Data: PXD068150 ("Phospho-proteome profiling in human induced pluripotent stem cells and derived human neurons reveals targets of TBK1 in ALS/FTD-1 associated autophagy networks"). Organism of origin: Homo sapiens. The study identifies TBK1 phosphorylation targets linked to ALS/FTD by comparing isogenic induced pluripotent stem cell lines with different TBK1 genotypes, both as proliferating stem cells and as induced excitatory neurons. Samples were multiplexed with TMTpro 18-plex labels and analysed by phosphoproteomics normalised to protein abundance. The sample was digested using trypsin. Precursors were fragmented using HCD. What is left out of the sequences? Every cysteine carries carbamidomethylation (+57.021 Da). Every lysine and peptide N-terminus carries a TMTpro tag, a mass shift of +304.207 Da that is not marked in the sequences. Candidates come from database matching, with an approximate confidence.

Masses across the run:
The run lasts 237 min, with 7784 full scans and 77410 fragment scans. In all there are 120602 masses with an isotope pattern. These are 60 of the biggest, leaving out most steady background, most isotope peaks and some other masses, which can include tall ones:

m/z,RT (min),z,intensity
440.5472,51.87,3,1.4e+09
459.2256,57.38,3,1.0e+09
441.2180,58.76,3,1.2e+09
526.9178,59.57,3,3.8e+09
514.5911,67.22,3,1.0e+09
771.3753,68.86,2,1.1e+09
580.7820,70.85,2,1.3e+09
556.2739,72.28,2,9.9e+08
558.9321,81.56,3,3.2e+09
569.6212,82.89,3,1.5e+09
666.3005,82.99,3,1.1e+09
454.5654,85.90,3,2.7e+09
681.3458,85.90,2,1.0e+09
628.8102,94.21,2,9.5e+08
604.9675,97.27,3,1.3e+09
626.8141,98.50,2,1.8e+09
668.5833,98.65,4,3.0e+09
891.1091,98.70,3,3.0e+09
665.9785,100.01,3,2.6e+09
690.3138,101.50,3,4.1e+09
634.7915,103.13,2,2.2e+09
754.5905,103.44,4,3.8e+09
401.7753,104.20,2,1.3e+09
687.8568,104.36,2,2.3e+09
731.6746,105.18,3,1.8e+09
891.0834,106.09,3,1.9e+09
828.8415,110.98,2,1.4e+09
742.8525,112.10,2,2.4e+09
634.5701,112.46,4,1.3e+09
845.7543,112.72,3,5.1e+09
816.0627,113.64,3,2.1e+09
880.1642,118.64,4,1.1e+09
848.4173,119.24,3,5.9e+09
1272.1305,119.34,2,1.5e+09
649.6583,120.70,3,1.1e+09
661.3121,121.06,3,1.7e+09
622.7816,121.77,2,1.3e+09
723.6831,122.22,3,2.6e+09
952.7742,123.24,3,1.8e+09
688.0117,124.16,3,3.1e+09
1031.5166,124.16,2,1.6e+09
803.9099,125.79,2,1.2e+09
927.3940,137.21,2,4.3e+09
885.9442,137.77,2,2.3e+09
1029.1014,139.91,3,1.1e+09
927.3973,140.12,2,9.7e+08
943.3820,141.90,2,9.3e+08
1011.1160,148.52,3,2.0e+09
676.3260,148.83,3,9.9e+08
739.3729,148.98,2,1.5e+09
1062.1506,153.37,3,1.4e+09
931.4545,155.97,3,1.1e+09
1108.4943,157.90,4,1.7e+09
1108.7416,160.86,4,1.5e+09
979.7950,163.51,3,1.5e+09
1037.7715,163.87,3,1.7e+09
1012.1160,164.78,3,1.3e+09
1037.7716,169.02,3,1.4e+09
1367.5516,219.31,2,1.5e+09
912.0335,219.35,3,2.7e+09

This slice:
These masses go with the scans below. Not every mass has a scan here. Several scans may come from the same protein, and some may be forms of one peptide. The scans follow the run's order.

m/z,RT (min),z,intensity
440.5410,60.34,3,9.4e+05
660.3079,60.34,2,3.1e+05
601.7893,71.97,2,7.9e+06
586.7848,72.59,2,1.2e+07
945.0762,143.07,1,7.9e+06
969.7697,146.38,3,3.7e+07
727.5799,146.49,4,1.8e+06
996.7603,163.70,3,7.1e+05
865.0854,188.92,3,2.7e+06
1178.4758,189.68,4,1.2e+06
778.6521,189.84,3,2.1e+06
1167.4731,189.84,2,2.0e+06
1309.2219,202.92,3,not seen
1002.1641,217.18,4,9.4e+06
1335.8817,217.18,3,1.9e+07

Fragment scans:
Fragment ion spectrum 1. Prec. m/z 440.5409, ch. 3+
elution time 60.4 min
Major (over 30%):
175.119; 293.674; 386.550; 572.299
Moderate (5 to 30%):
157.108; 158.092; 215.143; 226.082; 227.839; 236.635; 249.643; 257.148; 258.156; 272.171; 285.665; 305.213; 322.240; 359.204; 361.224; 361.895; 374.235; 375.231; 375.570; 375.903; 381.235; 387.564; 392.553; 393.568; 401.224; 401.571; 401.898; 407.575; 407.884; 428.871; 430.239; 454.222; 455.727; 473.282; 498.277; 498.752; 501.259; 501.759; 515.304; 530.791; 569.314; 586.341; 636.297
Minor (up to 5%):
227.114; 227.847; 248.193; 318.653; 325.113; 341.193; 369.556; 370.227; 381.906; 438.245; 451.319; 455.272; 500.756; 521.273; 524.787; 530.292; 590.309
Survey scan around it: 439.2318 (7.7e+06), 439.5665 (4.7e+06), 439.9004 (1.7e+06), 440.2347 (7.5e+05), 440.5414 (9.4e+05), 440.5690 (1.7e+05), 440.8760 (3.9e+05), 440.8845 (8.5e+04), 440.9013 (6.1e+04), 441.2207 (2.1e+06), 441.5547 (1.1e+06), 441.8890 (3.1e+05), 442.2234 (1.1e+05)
Match: S(ph)M(ox)DAPSRR (confidence 0.99)
Peak identities: 157.108: y1-18 | 158.092: y1-17 | 175.119: y1 | 249.643: y4-17^2 | 258.156: y4^2 | 293.674: y5^2 | 305.213: whole tag | 341.193: int(PSR) | 401.224: y3-17 | 407.884: parent-98^3 | 498.277: y4-17 | 515.304: y4 | 521.273: b2-98 | 569.314: y5-17 | 586.341: y5 | 636.297: b3-98

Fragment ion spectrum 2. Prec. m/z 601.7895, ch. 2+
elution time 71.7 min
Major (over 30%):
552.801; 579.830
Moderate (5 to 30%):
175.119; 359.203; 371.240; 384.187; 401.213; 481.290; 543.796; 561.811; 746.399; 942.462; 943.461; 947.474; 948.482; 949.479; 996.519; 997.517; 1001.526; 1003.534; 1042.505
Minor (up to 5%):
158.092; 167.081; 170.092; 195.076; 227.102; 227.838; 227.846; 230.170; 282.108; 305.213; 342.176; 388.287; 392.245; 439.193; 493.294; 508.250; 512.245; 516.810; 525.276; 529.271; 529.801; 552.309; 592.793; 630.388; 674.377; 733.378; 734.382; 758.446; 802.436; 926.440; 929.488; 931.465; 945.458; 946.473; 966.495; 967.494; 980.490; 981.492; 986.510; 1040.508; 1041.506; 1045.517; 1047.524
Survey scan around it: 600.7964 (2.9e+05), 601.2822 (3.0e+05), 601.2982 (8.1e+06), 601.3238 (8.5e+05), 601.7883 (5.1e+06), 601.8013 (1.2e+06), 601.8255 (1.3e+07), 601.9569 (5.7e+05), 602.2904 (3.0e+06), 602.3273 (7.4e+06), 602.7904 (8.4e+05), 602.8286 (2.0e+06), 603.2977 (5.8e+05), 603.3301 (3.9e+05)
Match: STSPS(ph)PSR (confidence 0.75) / STS(ph)PSPSR (confidence 0.20)
The doubt is over which residue is modified.
Peak identities, taking the likeliest candidate: 158.092: y1-17 | 175.119: y1 | 305.213: whole tag | 342.176: y3-17 | 359.203: y3 | 392.245: b1 | 493.294: b2 | 525.276: y5-98 | 552.801: parent-98^2 | 592.793: parent-18^2 | 746.399: b5-98

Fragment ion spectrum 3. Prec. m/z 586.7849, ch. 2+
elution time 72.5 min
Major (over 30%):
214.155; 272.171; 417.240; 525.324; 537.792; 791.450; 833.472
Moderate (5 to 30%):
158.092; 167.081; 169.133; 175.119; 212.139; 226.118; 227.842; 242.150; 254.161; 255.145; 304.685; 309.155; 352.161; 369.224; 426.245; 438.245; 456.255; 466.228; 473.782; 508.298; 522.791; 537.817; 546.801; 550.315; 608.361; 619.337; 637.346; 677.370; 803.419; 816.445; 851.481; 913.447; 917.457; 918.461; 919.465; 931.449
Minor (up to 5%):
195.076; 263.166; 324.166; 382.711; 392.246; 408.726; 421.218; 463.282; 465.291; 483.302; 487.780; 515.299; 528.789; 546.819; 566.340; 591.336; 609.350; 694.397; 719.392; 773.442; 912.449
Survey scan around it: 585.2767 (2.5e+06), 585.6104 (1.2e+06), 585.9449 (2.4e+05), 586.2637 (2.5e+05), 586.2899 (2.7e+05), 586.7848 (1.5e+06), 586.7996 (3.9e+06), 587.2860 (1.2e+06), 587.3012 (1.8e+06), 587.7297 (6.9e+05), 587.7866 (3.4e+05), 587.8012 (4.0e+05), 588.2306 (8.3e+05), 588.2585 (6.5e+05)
Match: SASSPS(ph)PR (confidence 0.80) / SASS(ph)PSPR (confidence 0.10)
The doubt is over which residue is modified.
Peak identities, taking the likeliest candidate: 158.092: y1-17 | 175.119: y1 | 254.161: y2-18 | 255.145: y2-17 | 272.171: y2 | 392.246: b1 | 438.245: y4-98 | 463.282: b2 | 537.792: parent-98^2 | 550.315: b3 | 609.350: a4 | 619.337: b4-18 | 637.346: b4 | 803.419: b6-98

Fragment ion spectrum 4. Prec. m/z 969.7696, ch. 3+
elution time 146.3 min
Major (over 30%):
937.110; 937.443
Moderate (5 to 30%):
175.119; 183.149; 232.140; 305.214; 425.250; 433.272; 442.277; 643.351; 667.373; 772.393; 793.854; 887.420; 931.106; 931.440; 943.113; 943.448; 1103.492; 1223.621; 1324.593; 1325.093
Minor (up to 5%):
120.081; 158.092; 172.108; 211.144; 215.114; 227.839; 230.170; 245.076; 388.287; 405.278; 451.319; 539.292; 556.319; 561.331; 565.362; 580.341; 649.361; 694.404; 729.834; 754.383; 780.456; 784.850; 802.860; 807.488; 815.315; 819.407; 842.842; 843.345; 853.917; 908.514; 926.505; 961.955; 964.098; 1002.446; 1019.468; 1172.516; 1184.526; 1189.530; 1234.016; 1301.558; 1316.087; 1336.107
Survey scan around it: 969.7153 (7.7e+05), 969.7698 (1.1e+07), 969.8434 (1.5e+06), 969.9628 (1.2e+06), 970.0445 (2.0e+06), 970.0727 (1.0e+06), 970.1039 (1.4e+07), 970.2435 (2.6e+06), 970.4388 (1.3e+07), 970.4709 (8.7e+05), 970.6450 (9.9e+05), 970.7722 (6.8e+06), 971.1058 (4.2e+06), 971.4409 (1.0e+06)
Match: QFSIQAEDERES(ph)TDDESNPLGR (confidence 0.99)
Peak identities: 120.081: F immonium | 158.092: y1-17 | 175.119: y1 | 183.149: int(PL-28) | 211.144: int(PL) | 215.114: y2-17 | 232.140: y2 | 245.076: int(ED) | 305.214: whole tag | 405.278: a1 | 425.250: y4-17 | 433.272: b1 | 442.277: y4 | 539.292: y5-17 | 556.319: y5 | 580.341: b2 | 643.351: y6 | 649.361: b3-18 | 667.373: b3 | 754.383: y7-18 | 772.393: y7 | 780.456: b4 | 793.854: y14-98^2 | 819.407: b11^2 | 842.842: y14^2 | 843.345: y14^2 13C | 853.917: b12-98^2 | 887.420: y8 | 908.514: b5 | 937.110: parent-98^3 | 937.443: parent-98^3 13C | 961.955: b14-98^2 | 964.098: parent-17^3 | 1002.446: y9 | 1019.468: b15-98^2 | 1103.492: y10 | 1172.516: y11-98 | 1184.526: b18-98^2 | 1223.621: b8 | 1301.558: y12-98

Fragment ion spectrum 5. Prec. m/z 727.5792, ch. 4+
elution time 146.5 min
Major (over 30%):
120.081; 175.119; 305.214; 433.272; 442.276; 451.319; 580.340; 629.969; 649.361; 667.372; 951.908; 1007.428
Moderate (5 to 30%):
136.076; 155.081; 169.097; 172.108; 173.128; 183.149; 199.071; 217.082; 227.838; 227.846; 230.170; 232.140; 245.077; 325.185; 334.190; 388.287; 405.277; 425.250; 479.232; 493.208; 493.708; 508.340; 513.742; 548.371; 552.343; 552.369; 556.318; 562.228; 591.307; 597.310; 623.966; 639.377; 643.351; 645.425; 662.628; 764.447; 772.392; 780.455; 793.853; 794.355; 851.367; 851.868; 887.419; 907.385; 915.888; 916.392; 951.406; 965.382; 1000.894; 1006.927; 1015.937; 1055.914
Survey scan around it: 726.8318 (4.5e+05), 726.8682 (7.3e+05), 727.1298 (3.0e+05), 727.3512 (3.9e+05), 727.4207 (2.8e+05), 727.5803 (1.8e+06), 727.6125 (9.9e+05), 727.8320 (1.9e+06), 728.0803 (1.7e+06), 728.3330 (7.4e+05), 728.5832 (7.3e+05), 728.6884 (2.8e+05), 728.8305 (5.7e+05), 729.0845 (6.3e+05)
Same neutral mass as scan 4, in a different charge state and at about the same time. Recurring here: scan 4's b4, y1, y2, y4, y5, y6, y7 and y8.
Match: QFSIQAEDERES(ph)TDDESNPLGR (confidence 0.55) / QFSIQAEDEREST(ph)DDESNPLGR (confidence 0.40)
The doubt is over which residue is modified.
Peak identities, taking the likeliest candidate: 120.081: F immonium | 175.119: y1 | 199.071: int(TD-18) | 217.082: int(TD) | 232.140: y2 | 245.077: int(ED) | 305.214: whole tag | 325.185: int(NPL) | 405.277: a1 | 425.250: y4-17 | 433.272: b1 | 442.276: y4 | 552.343: a2 | 556.318: y5 | 562.228: y14^3 | 580.340: b2 | 639.377: a3 | 643.351: y6 | 649.361: b3-18 | 667.372: b3 | 772.392: y7 | 780.455: b4 | 793.853: y14-98^2 | 851.367: y15-98^2 | 851.868: y15-98^2 13C | 887.419: y8 | 915.888: y16-98^2 | 951.406: y17-98^2 | 1055.914: y18-17^2

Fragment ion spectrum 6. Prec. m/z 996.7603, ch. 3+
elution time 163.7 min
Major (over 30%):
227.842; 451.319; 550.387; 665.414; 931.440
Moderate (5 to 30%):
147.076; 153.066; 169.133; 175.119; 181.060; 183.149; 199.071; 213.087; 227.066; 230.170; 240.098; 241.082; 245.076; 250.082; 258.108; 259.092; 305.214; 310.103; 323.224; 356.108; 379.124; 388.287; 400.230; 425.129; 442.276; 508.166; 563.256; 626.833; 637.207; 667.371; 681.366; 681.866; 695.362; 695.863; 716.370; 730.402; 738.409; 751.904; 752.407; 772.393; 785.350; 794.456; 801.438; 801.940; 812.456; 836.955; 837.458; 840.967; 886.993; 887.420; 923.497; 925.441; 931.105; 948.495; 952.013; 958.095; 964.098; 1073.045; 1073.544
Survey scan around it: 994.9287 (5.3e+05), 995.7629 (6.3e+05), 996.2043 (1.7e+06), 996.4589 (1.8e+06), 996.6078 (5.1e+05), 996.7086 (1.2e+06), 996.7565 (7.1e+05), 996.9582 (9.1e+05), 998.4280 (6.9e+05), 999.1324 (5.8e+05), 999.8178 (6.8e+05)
Match: QFSIQAEDERES(ph)T(ph)DDESNPLGR as its M+1 isotope (confidence 0.45) / QFS(ph)IQAEDERES(ph)TDDESNPLGR as its M+1 isotope (confidence 0.10)
The doubt is over which residue is modified.
Peak identities, taking the likeliest candidate: 175.119: y1 | 305.214: whole tag | 442.276: y4 | 667.371: b3 | 772.393: y7 | 887.420: y8

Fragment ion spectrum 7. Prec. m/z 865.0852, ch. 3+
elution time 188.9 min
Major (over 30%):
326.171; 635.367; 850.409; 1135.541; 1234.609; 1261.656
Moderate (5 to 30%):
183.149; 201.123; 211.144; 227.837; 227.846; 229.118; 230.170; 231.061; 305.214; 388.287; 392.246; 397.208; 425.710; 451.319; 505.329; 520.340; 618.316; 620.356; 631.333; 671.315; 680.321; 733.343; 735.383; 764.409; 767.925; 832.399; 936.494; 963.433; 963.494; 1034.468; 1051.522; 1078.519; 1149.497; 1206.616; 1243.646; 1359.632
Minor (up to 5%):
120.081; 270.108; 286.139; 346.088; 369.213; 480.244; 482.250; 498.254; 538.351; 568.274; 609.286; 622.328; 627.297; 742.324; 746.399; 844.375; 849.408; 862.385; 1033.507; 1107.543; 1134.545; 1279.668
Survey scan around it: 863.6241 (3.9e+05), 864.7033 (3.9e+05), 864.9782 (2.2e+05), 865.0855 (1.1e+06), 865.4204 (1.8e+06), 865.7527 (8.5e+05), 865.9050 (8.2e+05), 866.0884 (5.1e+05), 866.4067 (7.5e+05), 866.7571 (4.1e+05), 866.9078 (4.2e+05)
Match: SLDDDLDGVPLDATEDS(ph)K (confidence 0.99)
Peak identities: 183.149: int(PL-28) | 201.123: int(LD-28) | 211.144: int(PL) | 229.118: int(LD) | 231.061: int(DD) | 286.139: int(LDG) | 305.214: whole tag | 326.171: int(PLD) | 346.088: int(DDD) | 392.246: b1 | 397.208: int(PLDA) | 451.319: y1 | 498.254: int(PLDAT) | 505.329: b2 | 520.340: y2-98 | 618.316: y2 | 620.356: b3 | 627.297: int(PLDATE) | 631.333: y9-98^2 | 635.367: y3-98 | 671.315: y9-18^2 | 680.321: y9^2 | 733.343: y3 | 735.383: b4 | 764.409: y4-98 | 832.399: b5-18 | 844.375: y4-18 | 850.409: b5 | 862.385: y4 | 936.494: y6-98 | 963.433: y5 | 963.494: b6 | 1034.468: y6 | 1051.522: y7-98 | 1078.519: b7 | 1107.543: a8 | 1135.541: b8 | 1149.497: y7 | 1206.616: a9 | 1234.609: b9 | 1261.656: y9-98 | 1359.632: y9

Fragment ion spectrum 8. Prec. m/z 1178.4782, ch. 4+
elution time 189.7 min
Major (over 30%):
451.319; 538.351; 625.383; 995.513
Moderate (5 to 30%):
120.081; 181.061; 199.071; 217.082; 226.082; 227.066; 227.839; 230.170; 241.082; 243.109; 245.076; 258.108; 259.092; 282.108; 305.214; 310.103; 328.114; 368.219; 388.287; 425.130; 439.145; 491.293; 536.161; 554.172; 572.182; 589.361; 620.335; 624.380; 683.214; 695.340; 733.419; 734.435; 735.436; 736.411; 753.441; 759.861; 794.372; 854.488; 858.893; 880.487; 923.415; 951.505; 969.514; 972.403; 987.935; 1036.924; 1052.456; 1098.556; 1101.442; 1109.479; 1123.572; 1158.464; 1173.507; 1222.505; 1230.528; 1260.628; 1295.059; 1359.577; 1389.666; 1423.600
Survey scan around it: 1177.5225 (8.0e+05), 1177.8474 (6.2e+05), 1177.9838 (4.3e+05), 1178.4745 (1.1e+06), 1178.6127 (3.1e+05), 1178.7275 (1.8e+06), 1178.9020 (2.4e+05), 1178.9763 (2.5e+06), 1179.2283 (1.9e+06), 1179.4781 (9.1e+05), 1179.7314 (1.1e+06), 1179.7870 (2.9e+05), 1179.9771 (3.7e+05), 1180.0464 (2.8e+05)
Match: WELFDQHEES(ph)EEEENQNQEEES(ph)EDEEDTQSSK (confidence 0.99)
Peak identities: 120.081: F immonium | 199.071: int(DT-18) | 217.082: int(DT) | 227.066: int(ED-18) | 241.082: int(EE-18) | 243.109: int(NQ) | 245.076: int(ED) | 258.108: int(QE) | 259.092: int(EE) | 305.214: whole tag | 368.219: y4-18^2 | 451.319: y1 | 491.293: b1 | 538.351: y2 | 620.335: b2 | 625.383: y3 | 695.340: b8^2 | 733.419: b3 | 735.436: y4-18 | 736.411: y4-17 | 753.441: y4 | 759.861: b9^2 | 794.372: b10-98^2 | 854.488: y5 | 858.893: b11-98^2 | 880.487: b4 | 923.415: b12-98^2 | 951.505: y6-18 | 969.514: y6 | 972.403: b12^2 | 987.935: b13-98^2 | 995.513: b5 | 1036.924: b13^2 | 1052.456: b14-98^2 | 1098.556: y7 | 1101.442: b14^2 | 1109.479: b15-98^2 | 1123.572: b6 | 1158.464: b15^2 | 1173.507: b16-98^2 | 1222.505: b16^2 | 1230.528: b17-98^2 | 1260.628: b7 | 1389.666: b8 | 1423.600: b20-98^2

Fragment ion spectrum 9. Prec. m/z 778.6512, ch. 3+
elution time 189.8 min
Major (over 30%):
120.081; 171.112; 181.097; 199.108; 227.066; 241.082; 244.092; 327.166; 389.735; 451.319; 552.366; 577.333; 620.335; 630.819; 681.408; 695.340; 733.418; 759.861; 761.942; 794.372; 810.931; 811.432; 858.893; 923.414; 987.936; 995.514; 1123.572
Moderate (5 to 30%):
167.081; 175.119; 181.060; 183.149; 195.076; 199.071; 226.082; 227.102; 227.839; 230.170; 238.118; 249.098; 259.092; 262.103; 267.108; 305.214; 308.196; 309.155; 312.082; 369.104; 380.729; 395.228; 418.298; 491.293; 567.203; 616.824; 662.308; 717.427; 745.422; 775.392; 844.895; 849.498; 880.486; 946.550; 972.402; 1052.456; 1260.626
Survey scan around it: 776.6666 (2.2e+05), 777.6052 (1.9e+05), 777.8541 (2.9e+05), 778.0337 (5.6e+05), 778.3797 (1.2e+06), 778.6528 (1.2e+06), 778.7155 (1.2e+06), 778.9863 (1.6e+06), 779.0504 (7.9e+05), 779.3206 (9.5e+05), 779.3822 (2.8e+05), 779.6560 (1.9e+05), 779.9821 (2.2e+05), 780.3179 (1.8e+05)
Compared with scan 8, the neutral mass is about 2376.95 Da lighter. The peaks in common include that scan's b3, b4, b5, b6, b7, b8^2, b9^2 and b12^2.
Match: WELFDQHEES(ph)EEEEN (confidence 0.99)
Peak identities: 120.081: F immonium | 244.092: y2-18 | 262.103: y2 | 305.214: whole tag | 491.293: b1 | 620.335: b2 | 630.819: b7^2 | 695.340: b8^2 | 733.418: b3 | 759.861: b9^2 | 794.372: b10-98^2 | 858.893: b11-98^2 | 880.486: b4 | 923.414: b12-98^2 | 972.402: b12^2 | 987.936: b13-98^2 | 995.514: b5 | 1052.456: b14-98^2 | 1123.572: b6 | 1260.626: b7

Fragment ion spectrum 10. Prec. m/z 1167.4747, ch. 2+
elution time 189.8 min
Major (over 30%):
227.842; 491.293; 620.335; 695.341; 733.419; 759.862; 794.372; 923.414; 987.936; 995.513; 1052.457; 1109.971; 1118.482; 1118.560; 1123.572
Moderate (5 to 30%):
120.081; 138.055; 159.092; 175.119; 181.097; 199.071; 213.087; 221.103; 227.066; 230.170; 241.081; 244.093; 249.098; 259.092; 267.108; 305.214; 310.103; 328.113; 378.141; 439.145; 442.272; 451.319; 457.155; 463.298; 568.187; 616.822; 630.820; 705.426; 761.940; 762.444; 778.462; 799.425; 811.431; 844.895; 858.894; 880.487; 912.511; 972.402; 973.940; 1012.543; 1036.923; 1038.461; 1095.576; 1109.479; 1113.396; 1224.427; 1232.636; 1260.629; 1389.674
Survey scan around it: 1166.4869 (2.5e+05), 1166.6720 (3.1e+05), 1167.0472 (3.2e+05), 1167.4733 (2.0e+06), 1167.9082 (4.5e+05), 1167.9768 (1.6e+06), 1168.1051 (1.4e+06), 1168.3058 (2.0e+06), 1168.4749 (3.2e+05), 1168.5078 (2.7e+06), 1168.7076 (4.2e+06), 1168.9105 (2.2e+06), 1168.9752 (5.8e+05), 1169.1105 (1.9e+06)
Same neutral mass as scan 9, at another charge and at about the same time. Recurring here: that scan's b4, b5, b6, b7, b7^2, b8^2, b9^2 and b12^2.
Match: WELFDQHEES(ph)EEEEN (confidence 0.99)
Peak identities: 120.081: F immonium | 159.092: W immonium | 241.081: int(EE-18) | 244.093: y2-18 | 249.098: int(HE-18) | 259.092: int(EE) | 267.108: int(HE) | 305.214: whole tag | 463.298: a1 | 491.293: b1 | 620.335: b2 | 630.820: b7^2 | 695.341: b8^2 | 705.426: a3 | 733.419: b3 | 759.862: b9^2 | 794.372: b10-98^2 | 858.894: b11-98^2 | 880.487: b4 | 923.414: b12-98^2 | 972.402: b12^2 | 987.936: b13-98^2 | 995.513: b5 | 1036.923: b13^2 | 1052.457: b14-98^2 | 1095.576: a6 | 1113.396: y9-98 | 1118.482: parent-98^2 | 1123.572: b6 | 1232.636: a7 | 1260.629: b7 | 1389.674: b8

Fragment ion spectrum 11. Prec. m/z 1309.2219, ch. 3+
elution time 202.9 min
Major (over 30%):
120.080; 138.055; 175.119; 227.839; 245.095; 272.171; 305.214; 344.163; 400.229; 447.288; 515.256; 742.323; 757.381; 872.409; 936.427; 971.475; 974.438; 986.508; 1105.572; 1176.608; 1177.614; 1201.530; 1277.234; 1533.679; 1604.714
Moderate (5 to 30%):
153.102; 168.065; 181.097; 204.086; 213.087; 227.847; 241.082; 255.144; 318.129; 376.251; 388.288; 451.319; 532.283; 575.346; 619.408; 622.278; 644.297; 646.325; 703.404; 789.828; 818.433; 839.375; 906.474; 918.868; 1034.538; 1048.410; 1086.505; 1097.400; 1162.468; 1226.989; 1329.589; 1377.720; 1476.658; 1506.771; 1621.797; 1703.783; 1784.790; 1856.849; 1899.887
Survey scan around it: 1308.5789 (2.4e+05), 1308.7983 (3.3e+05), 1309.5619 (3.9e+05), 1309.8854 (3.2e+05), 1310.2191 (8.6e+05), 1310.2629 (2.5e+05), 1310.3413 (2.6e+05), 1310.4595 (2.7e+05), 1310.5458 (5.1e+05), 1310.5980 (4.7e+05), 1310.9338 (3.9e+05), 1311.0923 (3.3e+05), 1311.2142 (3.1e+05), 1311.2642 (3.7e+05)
Match: VREDDEDS(ph)DDDGSDEEIDESLAAQFLNSGNVR (confidence 0.60) / VREDDEDSDDDGS(ph)DEEIDESLAAQFLNSGNVR (confidence 0.30)
The doubt is over which residue is modified.
Peak identities, taking the likeliest candidate: 120.080: F immonium | 175.119: y1 | 305.214: whole tag | 515.256: y5-17 | 532.283: y5 | 646.325: y6 | 906.474: y8 | 918.868: b14-98^2 | 1034.538: y9 | 1105.572: y10 | 1176.608: y11 | 1177.614: y11 13C

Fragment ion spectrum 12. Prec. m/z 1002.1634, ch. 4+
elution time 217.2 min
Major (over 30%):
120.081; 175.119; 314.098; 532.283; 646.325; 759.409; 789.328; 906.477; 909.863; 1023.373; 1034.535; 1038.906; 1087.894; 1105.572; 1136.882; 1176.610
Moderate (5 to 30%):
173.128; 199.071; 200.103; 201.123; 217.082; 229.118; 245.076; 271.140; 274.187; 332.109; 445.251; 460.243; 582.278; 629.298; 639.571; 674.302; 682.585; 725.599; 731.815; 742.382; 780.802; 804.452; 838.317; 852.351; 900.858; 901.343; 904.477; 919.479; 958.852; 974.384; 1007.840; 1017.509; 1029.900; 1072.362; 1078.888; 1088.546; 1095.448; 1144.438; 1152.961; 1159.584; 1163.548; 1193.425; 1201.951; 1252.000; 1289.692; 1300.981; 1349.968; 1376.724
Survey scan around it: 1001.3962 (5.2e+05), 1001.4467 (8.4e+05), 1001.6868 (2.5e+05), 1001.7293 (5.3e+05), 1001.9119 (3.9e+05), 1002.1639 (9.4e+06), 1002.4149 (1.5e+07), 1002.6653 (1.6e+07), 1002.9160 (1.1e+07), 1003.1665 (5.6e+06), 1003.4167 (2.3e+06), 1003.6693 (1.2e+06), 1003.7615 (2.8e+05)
Match: VREDDEDS(ph)DDDGS(ph)DEEIDESLAAQFLNSGNVR (confidence 0.99)
Peak identities: 120.081: F immonium | 173.128: int(SL-28) | 175.119: y1 | 199.071: int(ES-18) | 200.103: int(AQ) | 201.123: int(SL) | 217.082: int(ES) | 229.118: int(ID) | 245.076: int(ED) | 271.140: int(AAQ) | 274.187: y2 | 314.098: int(DES-18) | 332.109: int(DES) | 445.251: y4 | 460.243: b5^2 | 532.283: y5 | 582.278: b7^2 | 629.298: y6-17 | 646.325: y6 | 674.302: b9-98^2 | 731.815: b10-98^2 | 742.382: y7-17 | 759.409: y7 | 780.802: b10^2 | 789.328: b11-98^2 | 804.452: b4 | 838.317: b11^2 | 901.343: b13-98^2 | 906.477: y8 | 919.479: b5 | 958.852: b14-98^2 | 1007.840: b14^2 | 1017.509: y9-17 | 1023.373: b15-98^2 | 1034.535: y9 | 1072.362: b15^2 | 1087.894: b16-98^2 | 1088.546: y10-17 | 1105.572: y10 | 1136.882: b16^2 | 1144.438: b17-98^2 | 1159.584: y11-17 | 1163.548: b7 | 1176.610: y11 | 1193.425: b17^2 | 1201.951: b18-98^2 | 1289.692: y12 | 1349.968: b20-18^2 | 1376.724: y13

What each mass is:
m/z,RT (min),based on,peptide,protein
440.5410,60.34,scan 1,S(ph)M(ox)DAPSRR,U2SURP
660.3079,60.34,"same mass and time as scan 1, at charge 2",S(ph)M(ox)DAPSRR,U2SURP
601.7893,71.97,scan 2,STSPS(ph)PSR (site uncertain),U2SURP (or a close relative)
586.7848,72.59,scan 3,SASSPS(ph)PR (site uncertain),TRIP12
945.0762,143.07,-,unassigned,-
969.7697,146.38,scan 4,QFSIQAEDERES(ph)TDDESNPLGR,TRIP12
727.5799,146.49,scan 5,QFSIQAEDERES(ph)TDDESNPLGR (site uncertain),TRIP12
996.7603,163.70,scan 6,QFSIQAEDERES(ph)T(ph)DDESNPLGR as its M+1 isotope (only a guess),"TRIP12, if the peptide is right"
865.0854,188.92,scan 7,SLDDDLDGVPLDATEDS(ph)K,U2SURP
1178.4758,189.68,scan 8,WELFDQHEES(ph)EEEENQNQEEES(ph)EDEEDTQSSK,U2SURP
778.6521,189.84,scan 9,WELFDQHEES(ph)EEEEN,U2SURP
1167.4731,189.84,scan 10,WELFDQHEES(ph)EEEEN,U2SURP
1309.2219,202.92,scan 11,VREDDEDS(ph)DDDGSDEEIDESLAAQFLNSGNVR (site uncertain),TRIP12
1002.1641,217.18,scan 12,VREDDEDS(ph)DDDGS(ph)DEEIDESLAAQFLNSGNVR,TRIP12
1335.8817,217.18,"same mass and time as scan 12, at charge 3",VREDDEDS(ph)DDDGS(ph)DEEIDESLAAQFLNSGNVR,TRIP12

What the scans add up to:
- Scans 1, 2, 7, 8, 9 and 10: 5 peptides of U2 snRNP-associated SURP motif-containing protein (U2SURP, O15042). These scans cover residues 244-251, 731-748, 779-810 and 930-937 of its 1029 residues. 1 of the peptides could also come from a close relative.
- Scans 3, 4, 5, 11 and 12: 3 peptides of E3 ubiquitin-protein ligase TRIP12 (TRIP12, Q14669). These scans cover residues 236-243, 1310-1341 and 1365-1386 of its 1992 residues. Scan 6 may belong here too.